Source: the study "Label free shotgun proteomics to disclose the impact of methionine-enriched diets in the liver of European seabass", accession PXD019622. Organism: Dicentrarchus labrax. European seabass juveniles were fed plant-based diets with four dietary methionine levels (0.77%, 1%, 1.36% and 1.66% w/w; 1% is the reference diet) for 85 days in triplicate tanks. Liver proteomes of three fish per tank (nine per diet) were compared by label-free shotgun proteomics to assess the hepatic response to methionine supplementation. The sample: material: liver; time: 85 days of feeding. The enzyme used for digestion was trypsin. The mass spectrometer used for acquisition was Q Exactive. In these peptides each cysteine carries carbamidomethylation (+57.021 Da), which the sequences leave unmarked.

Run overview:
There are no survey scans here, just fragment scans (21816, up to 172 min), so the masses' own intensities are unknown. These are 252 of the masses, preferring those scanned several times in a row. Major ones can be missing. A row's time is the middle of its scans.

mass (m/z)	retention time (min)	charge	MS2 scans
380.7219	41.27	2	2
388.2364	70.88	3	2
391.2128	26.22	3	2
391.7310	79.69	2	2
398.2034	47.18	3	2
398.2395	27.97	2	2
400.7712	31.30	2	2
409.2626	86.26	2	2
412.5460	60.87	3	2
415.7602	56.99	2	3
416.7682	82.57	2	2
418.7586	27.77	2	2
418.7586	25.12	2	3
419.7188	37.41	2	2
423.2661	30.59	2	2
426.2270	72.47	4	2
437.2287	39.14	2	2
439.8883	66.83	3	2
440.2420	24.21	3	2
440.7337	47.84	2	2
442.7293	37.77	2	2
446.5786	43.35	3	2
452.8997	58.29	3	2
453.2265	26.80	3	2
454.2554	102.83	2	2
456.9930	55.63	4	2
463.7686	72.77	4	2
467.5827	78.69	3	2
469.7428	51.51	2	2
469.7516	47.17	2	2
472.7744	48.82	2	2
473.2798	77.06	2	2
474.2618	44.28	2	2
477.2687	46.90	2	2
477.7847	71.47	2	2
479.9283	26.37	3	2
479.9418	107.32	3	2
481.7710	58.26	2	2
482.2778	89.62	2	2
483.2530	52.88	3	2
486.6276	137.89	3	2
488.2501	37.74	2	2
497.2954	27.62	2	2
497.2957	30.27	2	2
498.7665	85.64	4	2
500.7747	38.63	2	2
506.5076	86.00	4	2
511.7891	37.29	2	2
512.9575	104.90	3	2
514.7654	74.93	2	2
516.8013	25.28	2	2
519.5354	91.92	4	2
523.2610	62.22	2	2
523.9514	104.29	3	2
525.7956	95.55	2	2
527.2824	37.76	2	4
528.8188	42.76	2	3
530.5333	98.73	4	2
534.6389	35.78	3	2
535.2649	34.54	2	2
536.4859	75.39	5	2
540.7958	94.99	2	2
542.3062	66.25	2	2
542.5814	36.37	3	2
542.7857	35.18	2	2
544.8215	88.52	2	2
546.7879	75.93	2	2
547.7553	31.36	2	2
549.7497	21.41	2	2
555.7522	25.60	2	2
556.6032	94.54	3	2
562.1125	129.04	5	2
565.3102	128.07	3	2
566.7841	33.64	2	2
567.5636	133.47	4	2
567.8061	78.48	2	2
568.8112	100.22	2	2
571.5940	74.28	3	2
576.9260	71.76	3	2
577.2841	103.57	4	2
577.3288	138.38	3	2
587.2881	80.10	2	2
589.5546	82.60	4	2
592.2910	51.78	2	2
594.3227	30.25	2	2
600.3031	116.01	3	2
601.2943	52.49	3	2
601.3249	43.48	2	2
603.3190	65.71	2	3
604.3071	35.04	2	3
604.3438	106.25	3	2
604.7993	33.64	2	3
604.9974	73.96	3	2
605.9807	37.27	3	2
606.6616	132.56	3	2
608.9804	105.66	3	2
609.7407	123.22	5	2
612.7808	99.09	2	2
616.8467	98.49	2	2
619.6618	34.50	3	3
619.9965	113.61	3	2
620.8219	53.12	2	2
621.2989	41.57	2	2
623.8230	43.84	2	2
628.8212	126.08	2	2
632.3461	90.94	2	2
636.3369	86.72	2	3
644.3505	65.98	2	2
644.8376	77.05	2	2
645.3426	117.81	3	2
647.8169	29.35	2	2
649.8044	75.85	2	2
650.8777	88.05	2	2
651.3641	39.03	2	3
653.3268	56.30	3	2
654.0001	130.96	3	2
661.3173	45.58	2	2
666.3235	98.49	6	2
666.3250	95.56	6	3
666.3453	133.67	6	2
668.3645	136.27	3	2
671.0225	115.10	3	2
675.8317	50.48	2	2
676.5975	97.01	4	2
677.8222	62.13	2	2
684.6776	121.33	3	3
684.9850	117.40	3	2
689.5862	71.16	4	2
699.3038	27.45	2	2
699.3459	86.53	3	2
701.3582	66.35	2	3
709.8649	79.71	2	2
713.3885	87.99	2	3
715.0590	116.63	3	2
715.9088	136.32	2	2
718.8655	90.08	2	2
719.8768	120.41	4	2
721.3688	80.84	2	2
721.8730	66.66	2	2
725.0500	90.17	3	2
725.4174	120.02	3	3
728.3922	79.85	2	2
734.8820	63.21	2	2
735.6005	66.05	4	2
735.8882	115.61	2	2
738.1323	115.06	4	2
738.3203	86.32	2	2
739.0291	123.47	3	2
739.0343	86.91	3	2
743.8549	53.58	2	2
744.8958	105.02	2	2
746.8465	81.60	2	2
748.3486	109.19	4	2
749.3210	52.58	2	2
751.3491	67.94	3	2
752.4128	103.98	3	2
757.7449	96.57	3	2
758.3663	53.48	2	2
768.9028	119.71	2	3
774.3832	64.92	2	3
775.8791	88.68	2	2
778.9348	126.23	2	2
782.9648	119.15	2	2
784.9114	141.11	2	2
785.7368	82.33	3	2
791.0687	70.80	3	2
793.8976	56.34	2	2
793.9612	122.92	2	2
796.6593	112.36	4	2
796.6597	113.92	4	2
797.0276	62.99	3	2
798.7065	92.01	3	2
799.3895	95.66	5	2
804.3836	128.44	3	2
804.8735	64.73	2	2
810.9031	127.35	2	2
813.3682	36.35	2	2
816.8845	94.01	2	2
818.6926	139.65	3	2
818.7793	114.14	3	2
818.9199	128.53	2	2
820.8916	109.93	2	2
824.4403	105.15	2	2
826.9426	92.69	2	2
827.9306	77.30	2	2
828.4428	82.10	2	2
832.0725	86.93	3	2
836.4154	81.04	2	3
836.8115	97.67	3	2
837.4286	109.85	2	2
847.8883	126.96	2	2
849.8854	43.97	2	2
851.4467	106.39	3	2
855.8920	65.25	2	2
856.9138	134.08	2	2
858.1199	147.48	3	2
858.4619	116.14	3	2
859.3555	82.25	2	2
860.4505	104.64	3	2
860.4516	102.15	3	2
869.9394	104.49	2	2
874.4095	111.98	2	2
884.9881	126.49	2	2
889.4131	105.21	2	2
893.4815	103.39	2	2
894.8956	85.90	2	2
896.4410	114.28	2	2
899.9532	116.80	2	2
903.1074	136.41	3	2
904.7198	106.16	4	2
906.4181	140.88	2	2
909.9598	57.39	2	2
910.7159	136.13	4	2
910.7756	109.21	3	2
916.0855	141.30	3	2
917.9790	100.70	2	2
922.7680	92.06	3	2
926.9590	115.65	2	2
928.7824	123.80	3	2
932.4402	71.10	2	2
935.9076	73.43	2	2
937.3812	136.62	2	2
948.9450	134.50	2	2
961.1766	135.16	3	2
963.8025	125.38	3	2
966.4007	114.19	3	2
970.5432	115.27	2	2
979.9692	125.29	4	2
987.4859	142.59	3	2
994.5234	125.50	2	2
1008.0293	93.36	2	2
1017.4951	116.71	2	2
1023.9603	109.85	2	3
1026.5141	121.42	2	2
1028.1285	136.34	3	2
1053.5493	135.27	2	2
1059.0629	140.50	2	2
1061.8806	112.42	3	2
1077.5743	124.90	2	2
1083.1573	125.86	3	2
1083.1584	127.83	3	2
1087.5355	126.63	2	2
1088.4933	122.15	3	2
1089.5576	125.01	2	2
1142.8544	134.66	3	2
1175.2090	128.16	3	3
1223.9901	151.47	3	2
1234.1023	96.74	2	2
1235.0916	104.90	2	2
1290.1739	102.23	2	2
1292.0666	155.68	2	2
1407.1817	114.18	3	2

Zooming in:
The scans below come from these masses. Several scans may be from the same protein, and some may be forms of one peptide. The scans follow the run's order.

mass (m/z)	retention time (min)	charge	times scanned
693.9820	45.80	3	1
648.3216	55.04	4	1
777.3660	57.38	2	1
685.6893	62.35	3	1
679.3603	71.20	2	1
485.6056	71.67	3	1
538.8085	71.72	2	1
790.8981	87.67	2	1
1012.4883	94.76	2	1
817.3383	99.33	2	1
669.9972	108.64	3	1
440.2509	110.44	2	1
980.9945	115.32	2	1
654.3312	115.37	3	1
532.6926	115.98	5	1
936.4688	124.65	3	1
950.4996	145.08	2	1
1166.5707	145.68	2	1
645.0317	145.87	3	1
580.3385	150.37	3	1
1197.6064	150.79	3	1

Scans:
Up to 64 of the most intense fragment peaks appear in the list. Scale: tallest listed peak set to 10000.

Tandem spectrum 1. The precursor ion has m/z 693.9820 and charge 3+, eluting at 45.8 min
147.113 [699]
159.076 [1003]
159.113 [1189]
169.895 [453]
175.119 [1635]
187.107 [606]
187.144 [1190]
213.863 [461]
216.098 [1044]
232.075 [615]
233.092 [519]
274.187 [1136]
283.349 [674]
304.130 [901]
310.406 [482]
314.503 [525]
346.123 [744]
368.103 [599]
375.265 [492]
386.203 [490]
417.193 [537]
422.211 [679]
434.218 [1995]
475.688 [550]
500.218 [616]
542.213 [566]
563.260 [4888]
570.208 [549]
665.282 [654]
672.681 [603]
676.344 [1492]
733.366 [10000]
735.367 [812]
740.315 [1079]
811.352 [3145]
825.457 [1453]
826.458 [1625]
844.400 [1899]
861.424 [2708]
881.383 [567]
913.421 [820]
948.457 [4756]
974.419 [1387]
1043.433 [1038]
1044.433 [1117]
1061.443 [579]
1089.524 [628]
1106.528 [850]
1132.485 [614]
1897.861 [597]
Explained peaks: {"175.119": "y1", "274.187": "y2", "434.218": "y3", "563.260": "y4", "676.344": "y5", "733.366": "y6", "861.424": "y7", "948.457": "y8", "1106.528": "y10", "232.075": "b2", "570.208": "b6", "740.315": "b8", "811.352": "b9", "974.419": "b10", "1061.443": "b11", "1132.485": "b12", "417.193": "y3-NH3", "844.400": "y7-NH3", "422.211": "y7-H2O(2+)", "665.282": "b7-H2O", "1043.433": "b11-H2O", "542.213": "a6", "159.076": "int SA", "216.098": "int SQ", "386.203": "int SQGI", "1044.433": "b11-H2O+i"}
Candidates, best first: {"ACGGHSIGAYSASQGIECVR": 0.99}

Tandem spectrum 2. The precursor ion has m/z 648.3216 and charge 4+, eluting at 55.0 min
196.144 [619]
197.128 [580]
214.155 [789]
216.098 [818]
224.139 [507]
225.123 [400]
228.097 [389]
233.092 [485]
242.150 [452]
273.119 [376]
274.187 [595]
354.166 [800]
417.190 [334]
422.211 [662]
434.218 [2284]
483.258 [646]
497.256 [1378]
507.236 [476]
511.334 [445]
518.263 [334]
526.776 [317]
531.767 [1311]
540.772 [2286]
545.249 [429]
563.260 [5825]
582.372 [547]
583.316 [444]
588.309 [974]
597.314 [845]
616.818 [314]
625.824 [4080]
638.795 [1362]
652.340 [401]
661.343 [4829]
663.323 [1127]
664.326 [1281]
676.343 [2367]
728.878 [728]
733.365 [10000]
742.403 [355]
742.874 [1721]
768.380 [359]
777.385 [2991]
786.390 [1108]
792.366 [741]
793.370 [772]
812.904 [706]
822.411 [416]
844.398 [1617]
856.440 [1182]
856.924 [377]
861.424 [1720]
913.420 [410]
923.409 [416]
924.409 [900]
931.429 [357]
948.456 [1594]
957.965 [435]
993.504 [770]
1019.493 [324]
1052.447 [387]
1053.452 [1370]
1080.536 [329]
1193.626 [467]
Compared with scan 1, the neutral mass is about 510.33 Da heavier. Shared peaks include that scan's y2, y3, y4, y5, y6, y7 and y8. Moved by the same mass: that scan's b2 to 742.403 (b6 here), b6 to 1080.536 (b10 here).
Explained peaks: {"274.187": "y2", "434.218": "y3", "563.260": "y4", "676.343": "y5", "733.365": "y6", "861.424": "y7", "948.456": "y8", "1019.493": "y9", "511.334": "b4", "582.372": "b5", "742.403": "b6", "856.440": "b8", "993.504": "b9", "497.256": "b9(2+)", "1080.536": "b10", "540.772": "b10(2+)", "1193.626": "b11", "597.314": "b11(2+)", "625.824": "b12(2+)", "661.343": "b13(2+)", "742.874": "b14(2+)", "786.390": "b15(2+)", "957.965": "b19(2+)", "417.190": "y3-NH3", "545.249": "y4-H2O", "844.398": "y7-NH3", "422.211": "y7-H2O(2+)", "931.429": "y8-NH3", "531.767": "b10-H2O(2+)", "588.309": "b11-H2O(2+)", "616.818": "b12-H2O(2+)", "652.340": "b13-H2O(2+)", "777.385": "b15-H2O(2+)", "812.904": "b16-H2O(2+)", "214.155": "int LQ-CO", "216.098": "int SQ", "242.150": "int LQ", "273.119": "int SQG"}
Candidates, best first: {"RILQACGGHSIGAYSASQGIECVR": 0.99}

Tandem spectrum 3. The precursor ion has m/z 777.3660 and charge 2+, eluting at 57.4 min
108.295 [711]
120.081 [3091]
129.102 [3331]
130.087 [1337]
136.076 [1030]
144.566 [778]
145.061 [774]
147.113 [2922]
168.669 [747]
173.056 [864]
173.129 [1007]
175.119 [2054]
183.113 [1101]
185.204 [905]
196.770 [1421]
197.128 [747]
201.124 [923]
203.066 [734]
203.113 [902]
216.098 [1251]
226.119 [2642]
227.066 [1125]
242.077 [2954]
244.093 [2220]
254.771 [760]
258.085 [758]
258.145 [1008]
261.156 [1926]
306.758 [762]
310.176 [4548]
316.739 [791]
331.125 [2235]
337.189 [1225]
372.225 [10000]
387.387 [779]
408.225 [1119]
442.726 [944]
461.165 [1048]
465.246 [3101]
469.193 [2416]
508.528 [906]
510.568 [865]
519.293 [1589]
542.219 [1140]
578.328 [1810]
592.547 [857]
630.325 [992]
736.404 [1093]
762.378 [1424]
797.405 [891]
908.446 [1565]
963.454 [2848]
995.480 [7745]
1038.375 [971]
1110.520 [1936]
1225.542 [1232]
Explained peaks: {"147.113": "y1", "372.225": "y3", "519.293": "y4", "762.378": "y6", "963.454": "y8", "1110.520": "y9", "1225.542": "y10", "201.124": "b2", "129.102": "y1-H2O", "130.087": "y1-NH3", "258.145": "y2-NH3", "630.325": "y5-NH3", "183.113": "b2-H2O", "173.129": "a2", "331.125": "int SQD", "120.081": "immonium F"}
Candidates, best first: {"LSQDFSNDQFPQK": 0.99}

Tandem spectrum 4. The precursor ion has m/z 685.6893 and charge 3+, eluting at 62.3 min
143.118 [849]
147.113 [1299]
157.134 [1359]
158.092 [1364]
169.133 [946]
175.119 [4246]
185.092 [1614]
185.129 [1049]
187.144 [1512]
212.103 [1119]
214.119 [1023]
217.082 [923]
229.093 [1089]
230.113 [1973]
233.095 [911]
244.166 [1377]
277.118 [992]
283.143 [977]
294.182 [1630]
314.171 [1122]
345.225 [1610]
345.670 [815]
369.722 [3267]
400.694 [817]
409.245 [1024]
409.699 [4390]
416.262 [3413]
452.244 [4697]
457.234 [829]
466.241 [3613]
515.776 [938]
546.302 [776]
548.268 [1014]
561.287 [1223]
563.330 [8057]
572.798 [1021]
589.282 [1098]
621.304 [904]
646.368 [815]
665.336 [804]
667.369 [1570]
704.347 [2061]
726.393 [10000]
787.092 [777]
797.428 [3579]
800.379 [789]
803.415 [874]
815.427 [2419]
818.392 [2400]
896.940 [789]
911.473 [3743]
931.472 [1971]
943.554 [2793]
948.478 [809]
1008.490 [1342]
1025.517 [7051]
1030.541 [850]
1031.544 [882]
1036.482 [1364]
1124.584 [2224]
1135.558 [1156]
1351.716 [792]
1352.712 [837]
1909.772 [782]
Explained peaks: {"175.119": "y1", "345.225": "y3", "416.262": "y4", "563.330": "y5", "726.393": "y6", "797.428": "y7", "911.473": "y8", "1025.517": "y9", "1124.584": "y10", "1351.716": "y12", "230.113": "b3", "704.347": "b7", "818.392": "b8", "409.699": "b8(2+)", "931.472": "b9", "466.241": "b9(2+)", "1030.541": "b10", "515.776": "b10(2+)", "572.798": "b11(2+)", "665.336": "b13(2+)", "158.092": "y1-NH3", "546.302": "y5-NH3", "1008.490": "y9-NH3", "212.103": "b3-H2O", "800.379": "b8-H2O", "400.694": "b8-H2O(2+)", "457.234": "b9-H2O(2+)", "621.304": "b12-NH3(2+)", "214.119": "int VN", "229.093": "int NN", "1031.544": "b10+i", "1352.712": "y12+i"}
Candidates, best first: {"GATLSHHNIVNNAYFAGLR": 0.99}

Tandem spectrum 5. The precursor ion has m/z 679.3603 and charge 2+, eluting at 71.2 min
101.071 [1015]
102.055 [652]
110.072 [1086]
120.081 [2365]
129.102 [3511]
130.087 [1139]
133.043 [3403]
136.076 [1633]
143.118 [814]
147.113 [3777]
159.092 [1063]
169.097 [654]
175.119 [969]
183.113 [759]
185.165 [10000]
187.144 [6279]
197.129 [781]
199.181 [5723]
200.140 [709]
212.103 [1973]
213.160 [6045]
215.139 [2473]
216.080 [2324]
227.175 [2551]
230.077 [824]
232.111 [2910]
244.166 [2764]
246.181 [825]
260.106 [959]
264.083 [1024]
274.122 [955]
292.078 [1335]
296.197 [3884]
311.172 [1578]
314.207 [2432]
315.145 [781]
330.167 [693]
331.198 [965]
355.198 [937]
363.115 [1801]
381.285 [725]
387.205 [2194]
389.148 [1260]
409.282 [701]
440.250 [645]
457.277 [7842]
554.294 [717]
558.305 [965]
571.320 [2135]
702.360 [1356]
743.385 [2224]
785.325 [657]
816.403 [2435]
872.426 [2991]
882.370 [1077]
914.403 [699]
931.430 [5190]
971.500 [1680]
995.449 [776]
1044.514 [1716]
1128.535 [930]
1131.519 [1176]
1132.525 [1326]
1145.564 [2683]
Explained peaks: {"147.113": "y1", "246.181": "y2", "457.277": "y4", "571.320": "y5", "702.360": "y6", "816.403": "y7", "931.430": "y8", "1044.514": "y9", "1145.564": "y10", "213.160": "b2", "314.207": "b3", "129.102": "y1-H2O", "130.087": "y1-NH3", "440.250": "y4-NH3", "554.294": "y5-NH3", "914.403": "y8-NH3", "1128.535": "y10-NH3", "296.197": "b3-H2O", "409.282": "b4-H2O", "185.165": "a2", "187.144": "int LT-CO", "197.129": "int LT-H2O", "212.103": "int NP", "215.139": "int LT", "230.077": "int DN", "311.172": "int PNV", "330.167": "int TLD"}
Candidates, best first: {"VLTLDNMNPNVK": 0.99}

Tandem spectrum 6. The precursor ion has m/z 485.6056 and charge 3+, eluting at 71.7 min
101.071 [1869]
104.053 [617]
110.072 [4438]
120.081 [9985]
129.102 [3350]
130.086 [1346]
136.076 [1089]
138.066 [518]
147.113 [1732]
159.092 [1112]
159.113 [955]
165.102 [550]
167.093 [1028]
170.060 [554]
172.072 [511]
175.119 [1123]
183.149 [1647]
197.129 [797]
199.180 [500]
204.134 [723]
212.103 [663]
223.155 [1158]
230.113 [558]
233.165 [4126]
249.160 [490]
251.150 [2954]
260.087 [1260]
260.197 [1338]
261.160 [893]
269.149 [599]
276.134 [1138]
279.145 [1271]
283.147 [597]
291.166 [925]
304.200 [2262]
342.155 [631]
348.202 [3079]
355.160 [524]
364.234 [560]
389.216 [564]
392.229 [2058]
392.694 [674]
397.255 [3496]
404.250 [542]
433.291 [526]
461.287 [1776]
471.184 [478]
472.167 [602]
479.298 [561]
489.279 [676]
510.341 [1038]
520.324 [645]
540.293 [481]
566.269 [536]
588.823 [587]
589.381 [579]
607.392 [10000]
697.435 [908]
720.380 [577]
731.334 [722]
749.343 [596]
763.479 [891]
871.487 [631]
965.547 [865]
Explained peaks: {"147.113": "y1", "260.197": "y2", "397.255": "y3", "510.341": "y4", "607.392": "y5", "304.200": "y5(2+)", "763.479": "y7", "965.547": "y9", "261.160": "b2", "389.216": "b3", "749.343": "b7", "129.102": "y1-H2O", "130.086": "y1-NH3", "588.823": "y11-H2O(2+)", "731.334": "b7-H2O", "233.165": "a2", "197.129": "int VP", "212.103": "int QT-H2O", "223.155": "int IH-CO", "230.113": "int QT", "251.150": "int IH", "260.087": "int SDG", "276.134": "int FQ", "348.202": "int PIH", "364.234": "int IHL", "461.287": "int PIHL", "101.071": "immonium Q", "110.072": "immonium H", "120.081": "immonium F"}
Candidates, best first: {"LFQTSDGVPIHLK": 0.99}

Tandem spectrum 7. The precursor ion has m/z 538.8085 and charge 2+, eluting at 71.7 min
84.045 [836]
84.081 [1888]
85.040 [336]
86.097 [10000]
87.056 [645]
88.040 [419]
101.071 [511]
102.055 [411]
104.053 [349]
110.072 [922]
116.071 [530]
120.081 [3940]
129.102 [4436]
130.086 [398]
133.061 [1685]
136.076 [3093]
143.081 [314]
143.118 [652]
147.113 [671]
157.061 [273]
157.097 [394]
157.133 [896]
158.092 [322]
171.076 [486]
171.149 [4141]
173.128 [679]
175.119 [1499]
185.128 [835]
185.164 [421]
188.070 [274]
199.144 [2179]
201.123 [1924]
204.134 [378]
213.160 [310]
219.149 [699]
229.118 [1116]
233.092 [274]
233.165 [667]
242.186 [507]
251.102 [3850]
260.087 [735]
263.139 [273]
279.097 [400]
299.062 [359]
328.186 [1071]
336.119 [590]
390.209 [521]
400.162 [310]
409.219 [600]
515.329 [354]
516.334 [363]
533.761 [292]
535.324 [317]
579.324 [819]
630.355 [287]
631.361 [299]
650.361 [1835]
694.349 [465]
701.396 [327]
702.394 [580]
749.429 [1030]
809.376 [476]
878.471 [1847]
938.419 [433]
Explained peaks: {"175.119": "y1", "390.209": "y3", "650.361": "y5", "749.429": "y6", "878.471": "y7", "199.144": "b2", "328.186": "b3", "158.092": "y1-NH3", "171.149": "a2", "185.164": "int VL-CO", "201.123": "int VE-CO", "213.160": "int VL", "229.118": "int VE", "84.045": "immonium E-H2O", "86.097": "immonium L/I", "101.071": "immonium Q", "102.055": "immonium E", "120.081": "immonium F"}
Candidates, best first: {"VVEVLFSQR": 0.99}
Looks chimeric with: SDGLADVLQR (2+), giving b3 260.087, y4 515.329, y5 630.355, y6 701.396

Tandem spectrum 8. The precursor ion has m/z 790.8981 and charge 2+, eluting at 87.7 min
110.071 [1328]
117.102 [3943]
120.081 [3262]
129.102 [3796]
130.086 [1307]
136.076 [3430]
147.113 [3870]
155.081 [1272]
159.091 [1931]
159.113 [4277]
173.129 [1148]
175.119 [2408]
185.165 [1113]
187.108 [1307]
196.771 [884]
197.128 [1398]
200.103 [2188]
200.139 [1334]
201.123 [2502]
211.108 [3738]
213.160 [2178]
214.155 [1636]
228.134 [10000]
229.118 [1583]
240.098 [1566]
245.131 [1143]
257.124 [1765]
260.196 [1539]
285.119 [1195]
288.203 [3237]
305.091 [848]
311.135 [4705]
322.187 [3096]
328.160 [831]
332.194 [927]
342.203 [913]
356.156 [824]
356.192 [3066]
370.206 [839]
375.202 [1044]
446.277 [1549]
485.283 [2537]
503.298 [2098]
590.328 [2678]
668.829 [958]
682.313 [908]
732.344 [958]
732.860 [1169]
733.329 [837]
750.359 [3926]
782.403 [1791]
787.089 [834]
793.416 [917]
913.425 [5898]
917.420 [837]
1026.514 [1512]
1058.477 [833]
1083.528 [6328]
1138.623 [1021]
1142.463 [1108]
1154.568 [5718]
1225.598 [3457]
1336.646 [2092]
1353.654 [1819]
Explained peaks: {"147.113": "y1", "260.196": "y2", "446.277": "y3", "503.298": "y4", "590.328": "y5", "750.359": "y6", "913.425": "y7", "1026.514": "y8", "1083.528": "y9", "1154.568": "y10", "1225.598": "y11", "1353.654": "y12", "228.134": "b2", "356.192": "b3", "129.102": "y1-H2O", "130.086": "y1-NH3", "485.283": "y4-H2O", "732.344": "y6-H2O", "733.329": "y6-NH3", "1336.646": "y12-NH3", "668.829": "y12-NH3(2+)", "732.860": "y13-NH3(2+)", "211.108": "b2-NH3", "200.139": "a2", "200.103": "int QA", "257.124": "int QQ", "305.091": "int CSG", "328.160": "int QQA", "136.076": "immonium Y", "159.091": "immonium W"}
Candidates, best first: {"VQQAAGLYCSGWLK": 0.99}

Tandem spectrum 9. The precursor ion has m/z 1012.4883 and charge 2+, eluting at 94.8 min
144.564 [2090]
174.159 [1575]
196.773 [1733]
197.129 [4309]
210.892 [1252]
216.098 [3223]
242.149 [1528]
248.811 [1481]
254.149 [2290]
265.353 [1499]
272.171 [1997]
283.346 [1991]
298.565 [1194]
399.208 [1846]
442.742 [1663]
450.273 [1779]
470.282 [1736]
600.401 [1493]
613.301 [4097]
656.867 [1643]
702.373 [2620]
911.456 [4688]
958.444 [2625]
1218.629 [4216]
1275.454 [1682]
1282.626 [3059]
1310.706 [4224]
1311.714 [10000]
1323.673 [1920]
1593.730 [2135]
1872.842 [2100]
Explained peaks: {"272.171": "y2", "958.444": "y8", "1282.626": "y11", "197.129": "b2", "254.149": "b3", "1218.629": "y11-CH4SO", "450.273": "b5-H2O"}
Candidates, best first: {"VPGITCNPVQGAM(+15.99)YTFPR": 0.90}

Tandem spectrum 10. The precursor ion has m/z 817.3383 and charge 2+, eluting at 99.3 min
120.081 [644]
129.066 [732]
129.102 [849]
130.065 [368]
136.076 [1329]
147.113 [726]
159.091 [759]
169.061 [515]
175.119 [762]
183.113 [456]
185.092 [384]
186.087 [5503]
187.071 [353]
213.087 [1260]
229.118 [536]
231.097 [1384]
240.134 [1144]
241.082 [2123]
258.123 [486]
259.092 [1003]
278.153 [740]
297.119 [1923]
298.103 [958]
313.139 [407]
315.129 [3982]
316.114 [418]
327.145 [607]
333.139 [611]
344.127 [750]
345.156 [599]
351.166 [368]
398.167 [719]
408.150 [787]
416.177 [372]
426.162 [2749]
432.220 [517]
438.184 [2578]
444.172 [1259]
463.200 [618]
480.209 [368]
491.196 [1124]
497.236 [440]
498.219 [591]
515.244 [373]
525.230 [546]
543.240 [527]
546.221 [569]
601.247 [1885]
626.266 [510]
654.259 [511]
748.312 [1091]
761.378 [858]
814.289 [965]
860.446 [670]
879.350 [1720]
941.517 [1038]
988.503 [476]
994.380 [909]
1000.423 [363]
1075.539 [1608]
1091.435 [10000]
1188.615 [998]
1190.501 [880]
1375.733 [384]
Explained peaks: {"147.113": "y1", "278.153": "y2", "438.184": "y3", "601.247": "y4", "748.312": "y5", "879.350": "y6", "994.380": "y7", "1091.435": "y8", "546.221": "y8(2+)", "1190.501": "y9", "259.092": "b2", "316.114": "b3", "444.172": "b4", "543.240": "b5", "129.102": "y1-H2O", "241.082": "b2-H2O", "298.103": "b3-H2O", "426.162": "b4-H2O", "525.230": "b5-H2O", "231.097": "a2", "416.177": "a4", "515.244": "a5", "169.061": "int EG-H2O", "185.092": "int PD-CO", "186.087": "int GQ", "187.071": "int EG", "213.087": "int PD", "297.119": "int EGQ-H2O", "315.129": "int EGQ", "344.127": "int PDM", "491.196": "int PDMF", "654.259": "int PDMFY", "814.289": "int PDMFYC", "120.081": "immonium F", "136.076": "immonium Y"}
Candidates, best first: {"EEGQVPDMFYCMK": 0.99}

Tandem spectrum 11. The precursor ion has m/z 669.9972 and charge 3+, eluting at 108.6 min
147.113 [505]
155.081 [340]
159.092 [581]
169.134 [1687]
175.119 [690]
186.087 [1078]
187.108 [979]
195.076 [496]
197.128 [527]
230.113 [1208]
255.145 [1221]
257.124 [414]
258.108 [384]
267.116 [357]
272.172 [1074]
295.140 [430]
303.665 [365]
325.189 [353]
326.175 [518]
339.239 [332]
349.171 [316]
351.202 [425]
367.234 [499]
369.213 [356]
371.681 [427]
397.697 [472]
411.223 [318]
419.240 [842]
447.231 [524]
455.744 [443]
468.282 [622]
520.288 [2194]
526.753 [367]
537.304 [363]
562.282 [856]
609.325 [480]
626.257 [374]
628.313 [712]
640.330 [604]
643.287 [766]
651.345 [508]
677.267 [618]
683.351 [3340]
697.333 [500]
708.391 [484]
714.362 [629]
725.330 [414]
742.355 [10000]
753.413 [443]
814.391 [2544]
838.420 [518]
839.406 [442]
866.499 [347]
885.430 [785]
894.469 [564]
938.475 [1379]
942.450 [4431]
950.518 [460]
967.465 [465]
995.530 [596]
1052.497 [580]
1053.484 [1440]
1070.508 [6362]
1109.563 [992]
Compared with scan 9, this peptide measures about 15.99 Da lighter. The peaks in common include that scan's b2 and y2. Moved by the same mass: that scan's y8 to 942.450.
Explained peaks: {"175.119": "y1", "272.172": "y2", "419.240": "y3", "520.288": "y4", "683.351": "y5", "814.391": "y6", "885.430": "y7", "942.450": "y8", "1070.508": "y9", "197.128": "b2", "367.234": "b4", "468.282": "b5", "628.313": "b6", "742.355": "b7", "839.406": "b8", "938.475": "b9", "255.145": "y2-NH3", "1052.497": "y9-H2O", "1053.484": "y9-NH3", "526.753": "y9-H2O(2+)", "725.330": "b7-NH3", "169.134": "a2", "339.239": "a4", "714.362": "a7", "155.081": "int PG", "186.087": "int QG", "257.124": "int QGA", "325.189": "int PVQ", "369.213": "int PGIT", "643.287": "int PGITCN"}
Candidates, best first: {"VPGITCNPVQGAMYTFPR": 0.98}

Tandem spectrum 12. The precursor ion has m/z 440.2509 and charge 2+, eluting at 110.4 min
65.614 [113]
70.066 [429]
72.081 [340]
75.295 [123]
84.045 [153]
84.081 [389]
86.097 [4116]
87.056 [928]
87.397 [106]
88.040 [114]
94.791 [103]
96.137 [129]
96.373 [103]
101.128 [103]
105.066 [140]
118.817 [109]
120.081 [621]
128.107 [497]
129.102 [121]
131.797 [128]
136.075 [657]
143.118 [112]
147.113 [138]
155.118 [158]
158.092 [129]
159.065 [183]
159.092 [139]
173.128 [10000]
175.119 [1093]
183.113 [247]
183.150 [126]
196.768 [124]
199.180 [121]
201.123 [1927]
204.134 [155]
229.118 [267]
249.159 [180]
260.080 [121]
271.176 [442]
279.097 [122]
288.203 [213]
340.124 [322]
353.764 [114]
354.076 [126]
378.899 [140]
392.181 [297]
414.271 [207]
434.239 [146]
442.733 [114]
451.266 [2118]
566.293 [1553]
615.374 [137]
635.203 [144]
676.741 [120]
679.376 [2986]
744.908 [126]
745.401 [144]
Explained peaks: {"175.119": "y1", "288.203": "y2", "451.266": "y3", "566.293": "y4", "679.376": "y5", "201.123": "b2", "158.092": "y1-NH3", "271.176": "y2-NH3", "434.239": "y3-NH3", "183.113": "b2-H2O", "173.128": "a2", "229.118": "int LD", "279.097": "int DY", "392.181": "int LDY", "86.097": "immonium L/I", "88.040": "immonium D", "136.075": "immonium Y"}
Candidates, best first: {"SILDYLR": 0.95}

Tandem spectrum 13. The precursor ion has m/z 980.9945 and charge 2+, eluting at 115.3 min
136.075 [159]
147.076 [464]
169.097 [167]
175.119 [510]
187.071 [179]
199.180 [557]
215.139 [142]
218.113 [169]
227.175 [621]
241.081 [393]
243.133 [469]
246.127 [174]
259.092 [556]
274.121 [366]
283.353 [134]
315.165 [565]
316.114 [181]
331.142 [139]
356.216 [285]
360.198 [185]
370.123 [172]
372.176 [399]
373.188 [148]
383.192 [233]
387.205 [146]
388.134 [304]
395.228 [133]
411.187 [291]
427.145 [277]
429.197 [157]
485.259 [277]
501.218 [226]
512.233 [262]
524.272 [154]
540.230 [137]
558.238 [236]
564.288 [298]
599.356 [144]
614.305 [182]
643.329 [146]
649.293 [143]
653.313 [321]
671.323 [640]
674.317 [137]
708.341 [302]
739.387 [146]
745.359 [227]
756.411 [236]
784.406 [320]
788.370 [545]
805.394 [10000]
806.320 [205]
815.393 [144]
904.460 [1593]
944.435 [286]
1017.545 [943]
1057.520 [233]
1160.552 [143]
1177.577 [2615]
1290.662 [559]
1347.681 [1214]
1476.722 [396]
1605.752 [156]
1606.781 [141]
Explained peaks: {"175.119": "y1", "360.198": "y3", "564.288": "y5", "708.341": "y7", "805.394": "y8", "904.460": "y9", "1017.545": "y10", "1177.577": "y11", "1290.662": "y12", "1347.681": "y13", "1476.722": "y14", "1605.752": "y15", "227.175": "b2", "356.216": "b3", "485.259": "b4", "614.305": "b5", "671.323": "b6", "784.406": "b7", "944.435": "b8", "1057.520": "b9", "788.370": "y8-NH3", "1160.552": "y11-NH3", "653.313": "b6-H2O", "199.180": "a2", "643.329": "a6", "756.411": "a7", "187.071": "int EG", "215.139": "int LE-CO", "241.081": "int EE-H2O", "243.133": "int LE", "246.127": "int IC-CO", "259.092": "int EE", "274.121": "int IC", "316.114": "int EEG", "331.142": "int GIC", "370.123": "int EEE-H2O", "372.176": "int LEE", "373.188": "int CLV", "387.205": "int ICL", "388.134": "int EEE", "429.197": "int EEGI", "501.218": "int LEEE"}
Candidates, best first: {"LLEEEGICLVPGSGFGQR": 0.99}

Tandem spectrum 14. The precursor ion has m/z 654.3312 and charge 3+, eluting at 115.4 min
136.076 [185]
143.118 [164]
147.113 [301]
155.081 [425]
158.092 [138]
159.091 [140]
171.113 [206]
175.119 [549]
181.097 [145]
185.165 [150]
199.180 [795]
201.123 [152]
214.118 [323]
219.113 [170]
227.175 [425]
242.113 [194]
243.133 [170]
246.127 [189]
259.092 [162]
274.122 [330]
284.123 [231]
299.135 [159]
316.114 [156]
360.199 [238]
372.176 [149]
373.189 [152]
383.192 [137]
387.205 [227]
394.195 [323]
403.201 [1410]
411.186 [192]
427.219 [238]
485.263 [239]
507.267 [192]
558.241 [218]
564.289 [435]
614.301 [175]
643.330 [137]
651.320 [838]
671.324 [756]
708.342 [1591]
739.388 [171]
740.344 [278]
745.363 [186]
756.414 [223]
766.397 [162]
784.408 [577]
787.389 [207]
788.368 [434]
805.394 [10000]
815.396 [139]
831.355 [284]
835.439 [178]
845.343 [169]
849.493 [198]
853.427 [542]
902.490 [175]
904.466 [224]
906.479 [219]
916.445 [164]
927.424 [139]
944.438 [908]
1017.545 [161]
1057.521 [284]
Same neutral mass as scan 13, in a different charge state and at about the same time. Shared peaks include scan 13's b9, y1, y3, y5, y7, y8, y9 and y10.
Explained peaks: {"175.119": "y1", "360.199": "y3", "507.267": "y4", "564.289": "y5", "651.320": "y6", "708.342": "y7", "805.394": "y8", "403.201": "y8(2+)", "904.466": "y9", "1017.545": "y10", "227.175": "b2", "485.263": "b4", "614.301": "b5", "671.324": "b6", "784.408": "b7", "944.438": "b8", "1057.521": "b9", "158.092": "y1-NH3", "787.389": "y8-H2O", "788.368": "y8-NH3", "394.195": "y8-H2O(2+)", "766.397": "b7-H2O", "199.180": "a2", "643.330": "a6", "756.414": "a7", "916.445": "a8", "143.118": "int GI-CO", "155.081": "int PG", "171.113": "int GI", "242.113": "int PGS", "243.133": "int LE", "246.127": "int IC-CO", "259.092": "int EE", "274.122": "int IC", "299.135": "int PGSG", "316.114": "int EEG", "372.176": "int LEE", "373.189": "int CLV", "387.205": "int ICL"}
Candidates, best first: {"LLEEEGICLVPGSGFGQR": 0.99}

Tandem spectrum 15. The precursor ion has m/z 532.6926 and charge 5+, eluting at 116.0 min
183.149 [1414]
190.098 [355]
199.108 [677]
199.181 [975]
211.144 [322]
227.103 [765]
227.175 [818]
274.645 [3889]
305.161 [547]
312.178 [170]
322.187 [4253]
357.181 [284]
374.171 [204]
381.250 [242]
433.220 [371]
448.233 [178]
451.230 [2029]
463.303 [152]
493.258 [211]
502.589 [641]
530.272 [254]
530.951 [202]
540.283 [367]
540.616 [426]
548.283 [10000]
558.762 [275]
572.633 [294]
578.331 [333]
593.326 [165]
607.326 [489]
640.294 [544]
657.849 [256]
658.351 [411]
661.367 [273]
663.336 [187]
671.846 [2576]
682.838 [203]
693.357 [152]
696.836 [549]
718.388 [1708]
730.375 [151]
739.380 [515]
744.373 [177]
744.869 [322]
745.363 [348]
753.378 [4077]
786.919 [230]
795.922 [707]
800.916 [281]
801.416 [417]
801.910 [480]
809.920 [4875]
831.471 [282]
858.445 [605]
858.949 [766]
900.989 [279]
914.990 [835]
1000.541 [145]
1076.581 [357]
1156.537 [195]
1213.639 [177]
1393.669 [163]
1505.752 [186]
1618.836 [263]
Explained peaks: {"322.187": "y2", "451.230": "y3", "548.283": "y4", "274.645": "y4(2+)", "661.367": "y5", "718.388": "y6", "831.471": "y7", "227.175": "b2", "463.303": "b4", "578.331": "b5", "693.357": "b6", "1076.581": "b9", "1213.639": "b10", "607.326": "b10(2+)", "671.846": "b11(2+)", "448.233": "b11(3+)", "1505.752": "b12", "753.378": "b12(2+)", "502.589": "b12(3+)", "1618.836": "b13", "809.920": "b13(2+)", "540.283": "b13(3+)", "858.445": "b14(2+)", "572.633": "b14(3+)", "914.990": "b15(2+)", "305.161": "y2-NH3", "433.220": "y3-H2O", "530.272": "y4-H2O", "663.336": "b11-NH3(2+)", "744.373": "b12-H2O(2+)", "744.869": "b12-NH3(2+)", "800.916": "b13-H2O(2+)", "199.181": "a2", "183.149": "int LP-CO", "199.108": "int PE-CO", "211.144": "int LP", "227.103": "int PE", "374.171": "int PEF", "381.250": "int PILG", "540.616": "b13(3+)+i", "801.416": "b13-H2O(2+)+i", "801.910": "b13-H2O(2+)+2i", "858.949": "b14(2+)+i"}
Candidates, best first: {"IIVHDDRLNHEYLPILGLPEFR": 0.99}

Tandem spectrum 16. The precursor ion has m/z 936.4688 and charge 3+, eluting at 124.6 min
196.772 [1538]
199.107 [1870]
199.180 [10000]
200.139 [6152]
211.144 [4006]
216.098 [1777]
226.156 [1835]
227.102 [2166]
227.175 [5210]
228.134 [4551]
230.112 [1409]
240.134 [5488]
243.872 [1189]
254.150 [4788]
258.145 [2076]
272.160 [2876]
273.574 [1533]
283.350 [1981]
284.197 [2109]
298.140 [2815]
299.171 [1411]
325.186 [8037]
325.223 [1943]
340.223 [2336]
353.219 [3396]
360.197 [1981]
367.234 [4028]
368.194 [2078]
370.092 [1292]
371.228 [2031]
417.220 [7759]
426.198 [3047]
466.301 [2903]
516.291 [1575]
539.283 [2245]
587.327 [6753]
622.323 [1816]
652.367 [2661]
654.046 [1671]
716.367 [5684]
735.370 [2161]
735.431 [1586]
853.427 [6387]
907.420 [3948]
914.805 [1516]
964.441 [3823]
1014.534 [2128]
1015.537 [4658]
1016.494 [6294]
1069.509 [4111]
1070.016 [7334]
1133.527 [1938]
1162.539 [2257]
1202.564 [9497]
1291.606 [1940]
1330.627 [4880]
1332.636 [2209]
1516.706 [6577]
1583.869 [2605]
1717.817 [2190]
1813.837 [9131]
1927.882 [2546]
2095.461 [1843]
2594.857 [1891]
Explained peaks: {"360.197": "y3", "417.220": "y4", "516.291": "y5", "587.327": "y6", "716.367": "y7", "853.427": "y8", "1016.494": "y9", "1202.564": "y10", "1330.627": "y11", "1516.706": "y12", "1813.837": "y15", "907.420": "y15(2+)", "1927.882": "y16", "964.441": "y16(2+)", "1069.509": "y18(2+)", "1162.539": "y20(2+)", "227.175": "b2", "284.197": "b3", "367.234": "b4-H2O", "466.301": "b5-H2O", "652.367": "b7-H2O", "199.180": "a2", "199.107": "int EP-CO", "200.139": "int IN-CO", "211.144": "int PI", "227.102": "int EP", "228.134": "int IN", "240.134": "int GTV-H2O", "254.150": "int LGT-H2O", "258.145": "int GTV", "272.160": "int LGT", "298.140": "int PEA", "325.186": "int PIN", "371.228": "int LGTV", "622.323": "int PINPEA", "1070.016": "y18(2+)+i"}
Candidates, best first: {"ILGTVGEPINPEAWQWYHEAVGQGR": 0.99}

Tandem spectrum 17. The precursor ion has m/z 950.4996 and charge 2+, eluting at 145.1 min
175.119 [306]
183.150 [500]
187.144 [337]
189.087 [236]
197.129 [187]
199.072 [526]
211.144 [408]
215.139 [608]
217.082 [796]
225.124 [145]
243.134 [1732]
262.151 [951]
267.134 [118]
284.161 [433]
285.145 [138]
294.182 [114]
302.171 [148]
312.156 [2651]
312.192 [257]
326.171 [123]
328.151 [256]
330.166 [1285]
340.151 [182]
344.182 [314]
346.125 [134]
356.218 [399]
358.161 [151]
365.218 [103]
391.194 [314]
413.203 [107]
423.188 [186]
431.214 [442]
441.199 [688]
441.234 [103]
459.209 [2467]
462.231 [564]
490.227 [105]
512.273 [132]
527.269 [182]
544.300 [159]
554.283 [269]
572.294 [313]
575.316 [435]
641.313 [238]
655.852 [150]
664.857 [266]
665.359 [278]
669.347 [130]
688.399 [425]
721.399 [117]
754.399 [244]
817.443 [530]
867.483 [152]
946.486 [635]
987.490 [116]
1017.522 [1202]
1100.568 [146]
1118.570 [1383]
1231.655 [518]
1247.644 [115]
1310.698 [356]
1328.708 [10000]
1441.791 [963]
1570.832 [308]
Explained peaks: {"175.119": "y1", "262.151": "y2", "391.194": "y3", "462.231": "y4", "575.316": "y5", "688.399": "y6", "817.443": "y7", "946.486": "y8", "1017.522": "y9", "1118.570": "y10", "1231.655": "y11", "1328.708": "y12", "664.857": "y12(2+)", "1441.791": "y13", "721.399": "y13(2+)", "1570.832": "y14", "217.082": "b2", "330.166": "b3", "459.209": "b4", "572.294": "b5", "669.347": "b6", "1100.568": "y10-H2O", "1310.698": "y12-H2O", "655.852": "y12-H2O(2+)", "199.072": "b2-H2O", "312.156": "b3-H2O", "441.199": "b4-H2O", "554.283": "b5-H2O", "189.087": "a2", "302.171": "a3", "431.214": "a4", "544.300": "a5", "183.150": "int LP-CO", "187.144": "int TL-CO", "197.129": "int TL-H2O", "211.144": "int LP", "215.139": "int TL", "225.124": "int LE-H2O", "243.134": "int LE", "294.182": "int PLT-H2O", "312.192": "int PLT", "326.171": "int TLE-H2O", "344.182": "int TLE", "356.218": "int LEL", "512.273": "int PLTAE", "641.313": "int PLTAEE", "665.359": "y12(2+)+i"}
Candidates, best first: {"DTLELPLTAEELLAESR": 0.99}

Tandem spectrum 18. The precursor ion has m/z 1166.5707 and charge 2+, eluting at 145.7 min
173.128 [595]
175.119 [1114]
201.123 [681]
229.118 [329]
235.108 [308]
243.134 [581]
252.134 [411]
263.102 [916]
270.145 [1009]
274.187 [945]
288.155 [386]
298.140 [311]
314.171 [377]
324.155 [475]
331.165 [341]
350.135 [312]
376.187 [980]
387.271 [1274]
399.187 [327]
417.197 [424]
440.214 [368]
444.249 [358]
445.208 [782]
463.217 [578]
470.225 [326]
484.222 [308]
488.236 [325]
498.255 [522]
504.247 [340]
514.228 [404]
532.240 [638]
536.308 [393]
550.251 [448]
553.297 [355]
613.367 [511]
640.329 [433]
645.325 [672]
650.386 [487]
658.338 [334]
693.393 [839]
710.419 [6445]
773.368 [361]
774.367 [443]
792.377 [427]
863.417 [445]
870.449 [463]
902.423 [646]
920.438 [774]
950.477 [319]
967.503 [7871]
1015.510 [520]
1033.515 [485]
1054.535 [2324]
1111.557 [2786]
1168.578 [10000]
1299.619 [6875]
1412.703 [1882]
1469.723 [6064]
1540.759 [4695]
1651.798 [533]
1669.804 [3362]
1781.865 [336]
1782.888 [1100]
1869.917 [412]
Explained peaks: {"175.119": "y1", "274.187": "y2", "387.271": "y3", "613.367": "y5", "710.419": "y6", "870.449": "y7", "967.503": "y8", "1054.535": "y9", "1111.557": "y10", "1168.578": "y11", "1299.619": "y12", "1412.703": "y13", "1469.723": "y14", "1540.759": "y15", "1669.804": "y16", "1782.888": "y17", "1869.917": "y18", "263.102": "b2", "376.187": "b3", "463.217": "b4", "550.251": "b5", "792.377": "b7", "863.417": "b8", "920.438": "b9", "1033.515": "b10", "693.393": "y6-NH3", "950.477": "y8-NH3", "1651.798": "y16-H2O", "445.208": "b4-H2O", "532.240": "b5-H2O", "645.325": "b6-H2O", "774.367": "b7-H2O", "902.423": "b9-H2O", "1015.510": "b10-H2O", "235.108": "a2", "173.128": "int LS-CO", "201.123": "int LS", "229.118": "int DL", "243.134": "int LE", "270.145": "int LSS-H2O", "288.155": "int LSS", "314.171": "int LEA", "324.155": "int PPE", "417.197": "int SSLE", "536.308": "int PPEIV"}
Candidates, best first: {"FDLSSLEAGLMGGSPCPPEIVR": 0.99}

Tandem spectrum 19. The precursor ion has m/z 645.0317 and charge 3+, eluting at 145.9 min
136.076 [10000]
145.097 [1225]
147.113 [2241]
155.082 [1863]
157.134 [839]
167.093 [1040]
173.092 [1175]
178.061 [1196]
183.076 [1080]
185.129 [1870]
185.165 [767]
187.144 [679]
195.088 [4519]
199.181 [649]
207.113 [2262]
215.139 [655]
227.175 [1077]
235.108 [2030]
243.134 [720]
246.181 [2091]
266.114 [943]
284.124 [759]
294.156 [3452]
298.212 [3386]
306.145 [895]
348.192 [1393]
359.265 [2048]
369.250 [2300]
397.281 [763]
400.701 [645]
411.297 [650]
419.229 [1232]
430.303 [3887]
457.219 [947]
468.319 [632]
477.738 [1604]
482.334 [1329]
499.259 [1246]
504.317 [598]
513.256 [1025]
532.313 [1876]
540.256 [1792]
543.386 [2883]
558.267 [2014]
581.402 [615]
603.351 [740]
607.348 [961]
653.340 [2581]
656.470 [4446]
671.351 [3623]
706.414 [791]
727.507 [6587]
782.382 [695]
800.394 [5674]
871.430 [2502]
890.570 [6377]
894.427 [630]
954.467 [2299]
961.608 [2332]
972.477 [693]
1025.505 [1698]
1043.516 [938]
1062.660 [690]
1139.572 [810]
Explained peaks: {"147.113": "y1", "246.181": "y2", "359.265": "y3", "430.303": "y4", "543.386": "y5", "656.470": "y6", "727.507": "y7", "890.570": "y8", "961.608": "y9", "1062.660": "y10", "195.088": "b2", "294.156": "b3", "457.219": "b4", "558.267": "b5", "671.351": "b6", "800.394": "b7", "400.701": "b7(2+)", "871.430": "b8", "972.477": "b9", "1043.516": "b10", "540.256": "b5-H2O", "653.340": "b6-H2O", "782.382": "b7-H2O", "954.467": "b9-H2O", "477.738": "b9-H2O(2+)", "1025.505": "b10-H2O", "513.256": "b10-H2O(2+)", "167.093": "a2", "145.097": "int AT-CO", "155.082": "int AT-H2O", "157.134": "int AL-CO", "173.092": "int AT", "185.129": "int AL", "187.144": "int TL-CO", "199.181": "int LL-CO", "207.113": "int AY-CO", "215.139": "int TL", "227.175": "int LL", "235.108": "int AY", "243.134": "int LE", "298.212": "int ALL", "306.145": "int AYA", "348.192": "int YAL", "369.250": "int ALLA", "397.281": "int LALV", "411.297": "int LLAL", "419.229": "int AYAL", "136.076": "immonium Y"}
Candidates, best first: {"GHVYTLEATAYALLALVK": 0.99}

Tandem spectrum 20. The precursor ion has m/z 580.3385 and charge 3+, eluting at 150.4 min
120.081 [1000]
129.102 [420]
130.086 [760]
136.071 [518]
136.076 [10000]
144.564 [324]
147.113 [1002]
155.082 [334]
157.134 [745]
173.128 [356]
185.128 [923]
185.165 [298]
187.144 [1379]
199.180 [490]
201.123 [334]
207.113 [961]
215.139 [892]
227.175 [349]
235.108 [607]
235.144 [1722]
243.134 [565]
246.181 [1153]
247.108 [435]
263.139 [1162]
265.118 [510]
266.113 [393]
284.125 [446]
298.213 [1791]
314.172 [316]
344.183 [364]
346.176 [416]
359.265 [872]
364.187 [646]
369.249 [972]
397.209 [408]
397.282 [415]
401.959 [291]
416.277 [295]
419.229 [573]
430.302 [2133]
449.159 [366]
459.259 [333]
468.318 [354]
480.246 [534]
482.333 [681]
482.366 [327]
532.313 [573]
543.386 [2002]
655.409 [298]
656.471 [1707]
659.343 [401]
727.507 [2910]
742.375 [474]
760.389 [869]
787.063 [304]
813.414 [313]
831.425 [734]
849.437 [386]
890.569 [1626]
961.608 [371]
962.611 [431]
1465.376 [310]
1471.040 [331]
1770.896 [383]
Compared with scan 19, the neutral mass is about 194.08 Da lighter. Shared peaks include scan 19's y2, y3, y4, y5, y6, y7, y8 and y9. Shifted by that mass: scan 19's b4 to 263.139 (b2 here), b5 to 364.187 (b3 here), b10 to 849.437 (b8 here).
Explained peaks: {"147.113": "y1", "246.181": "y2", "359.265": "y3", "430.302": "y4", "543.386": "y5", "656.471": "y6", "727.507": "y7", "890.569": "y8", "961.608": "y9", "263.139": "b2", "364.187": "b3", "849.437": "b8", "129.102": "y1-H2O", "130.086": "y1-NH3", "346.176": "b3-H2O", "459.259": "b4-H2O", "659.343": "b6-H2O", "760.389": "b7-H2O", "831.425": "b8-H2O", "235.144": "a2", "157.134": "int AL-CO", "185.128": "int AL", "187.144": "int TL-CO", "199.180": "int LL-CO", "207.113": "int AY-CO", "215.139": "int TL", "227.175": "int LL", "235.108": "int AY", "243.134": "int LE", "247.108": "int YT-H2O", "265.118": "int YT", "298.213": "int ALL", "314.172": "int LEA", "344.183": "int TLE", "369.249": "int ALLA", "397.282": "int LALV", "419.229": "int AYAL", "136.076": "immonium Y", "962.611": "y9+i"}
Candidates, best first: {"VYTLEATAYALLALVK": 0.99}

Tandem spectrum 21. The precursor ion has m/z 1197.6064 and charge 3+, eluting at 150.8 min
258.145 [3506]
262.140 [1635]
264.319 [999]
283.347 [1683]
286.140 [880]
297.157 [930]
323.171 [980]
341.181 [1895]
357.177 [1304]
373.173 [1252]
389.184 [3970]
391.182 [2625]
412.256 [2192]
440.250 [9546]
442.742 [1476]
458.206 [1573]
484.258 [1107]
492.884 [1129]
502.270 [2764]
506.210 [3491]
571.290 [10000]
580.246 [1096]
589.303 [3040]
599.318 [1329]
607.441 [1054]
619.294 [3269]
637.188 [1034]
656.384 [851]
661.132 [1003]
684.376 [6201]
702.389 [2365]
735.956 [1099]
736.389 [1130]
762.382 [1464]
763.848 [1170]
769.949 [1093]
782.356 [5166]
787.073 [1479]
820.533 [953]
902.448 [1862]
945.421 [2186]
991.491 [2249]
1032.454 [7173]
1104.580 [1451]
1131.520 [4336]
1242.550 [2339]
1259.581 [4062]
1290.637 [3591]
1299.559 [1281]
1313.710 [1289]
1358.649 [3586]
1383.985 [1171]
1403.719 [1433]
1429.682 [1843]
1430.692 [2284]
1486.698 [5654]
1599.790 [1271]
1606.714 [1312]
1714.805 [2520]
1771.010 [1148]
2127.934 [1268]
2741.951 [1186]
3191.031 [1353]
Explained peaks: {"262.140": "y2", "391.182": "y3", "506.210": "y4", "619.294": "y5", "782.356": "y6", "945.421": "y7", "1032.454": "y8", "1131.520": "y9", "1259.581": "y10", "1358.649": "y11", "1429.682": "y12", "1486.698": "y13", "1599.790": "y14", "1714.805": "y15", "258.145": "b3", "389.184": "b4", "502.270": "b5", "589.303": "b6", "702.389": "b7", "373.173": "y3-H2O", "1242.550": "y10-NH3", "484.258": "b5-H2O", "571.290": "b6-H2O", "684.376": "b7-H2O", "286.140": "int DLG", "357.177": "int ADLG", "599.318": "int PQYPL", "762.382": "int PQYPLY", "1430.692": "y12+i"}
Candidates, best first: {"TGVMISIPQYPLYSAALADLGAVQVSYYLDEDK": 0.99}

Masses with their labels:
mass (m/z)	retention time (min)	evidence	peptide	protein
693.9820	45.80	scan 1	ACGGHSIGAYSASQGIECVR	si:ch211-217a12.1
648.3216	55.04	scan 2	RILQACGGHSIGAYSASQGIECVR	si:ch211-217a12.1
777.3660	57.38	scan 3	LSQDFSNDQFPQK	got1
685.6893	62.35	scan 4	GATLSHHNIVNNAYFAGLR	Medium-chain acyl-CoA ligase ACSF2, mitochondrial (A0A8C4HW17)
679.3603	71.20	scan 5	VLTLDNMNPNVK	si:ch211-217a12.1
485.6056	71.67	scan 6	LFQTSDGVPIHLK	COX7R
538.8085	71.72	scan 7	VVEVLFSQR	acss2l
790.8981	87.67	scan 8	VQQAAGLYCSGWLK	fdxr
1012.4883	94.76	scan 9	VPGITCNPVQGAM(+15.99)YTFPR	si:ch211-217a12.1
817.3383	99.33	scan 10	EEGQVPDMFYCMK	si:ch211-217a12.1
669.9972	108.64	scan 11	VPGITCNPVQGAMYTFPR	si:ch211-217a12.1
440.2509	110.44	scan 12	SILDYLR	lrrc47
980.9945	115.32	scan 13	LLEEEGICLVPGSGFGQR	si:ch211-217a12.1
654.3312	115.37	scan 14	LLEEEGICLVPGSGFGQR	si:ch211-217a12.1
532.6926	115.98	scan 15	IIVHDDRLNHEYLPILGLPEFR	got1
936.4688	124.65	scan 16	ILGTVGEPINPEAWQWYHEAVGQGR	acss2l
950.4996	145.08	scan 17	DTLELPLTAEELLAESR	pudp
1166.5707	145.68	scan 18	FDLSSLEAGLMGGSPCPPEIVR	Medium-chain acyl-CoA ligase ACSF2, mitochondrial (A0A8C4HW17)
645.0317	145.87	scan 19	GHVYTLEATAYALLALVK	NTR domain-containing protein (A0A8C4F0G1)
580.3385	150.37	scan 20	VYTLEATAYALLALVK	NTR domain-containing protein (A0A8C4F0G1)
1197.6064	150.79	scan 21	TGVMISIPQYPLYSAALADLGAVQVSYYLDEDK	si:ch211-217a12.1

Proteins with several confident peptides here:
- Scans 1, 2, 5, 9, 10, 11, 13, 14 and 21: 7 peptides of Alanine aminotransferase 1 (si:ch211-217a12.1, A0A8C4NQU9). These scans cover residues 73-84, 163-186, 233-265, 453-470 and 483-513 of its 549 residues.
- Scans 3 and 15: 2 peptides of Aspartate aminotransferase (got1, A0A8C4F7F1). These scans cover residues 24-36 and 63-84 of its 416 residues.
- Scans 4 and 18: 2 peptides of Medium-chain acyl-CoA ligase ACSF2, mitochondrial (LOC127356503, A0A8C4HW17). These scans cover residues 263-281 and 361-382 of its 604 residues.
- Scans 7 and 16: 2 peptides of Acetyl-coenzyme A synthetase, cytoplasmic (acss2l, A0A8C4IUQ1). These scans cover residues 428-452 and 678-686 of its 691 residues.
- Scans 19 and 20: 2 peptides of NTR domain-containing protein (A0A8C4F0G1). These scans cover residues 27-44 of its 425 residues.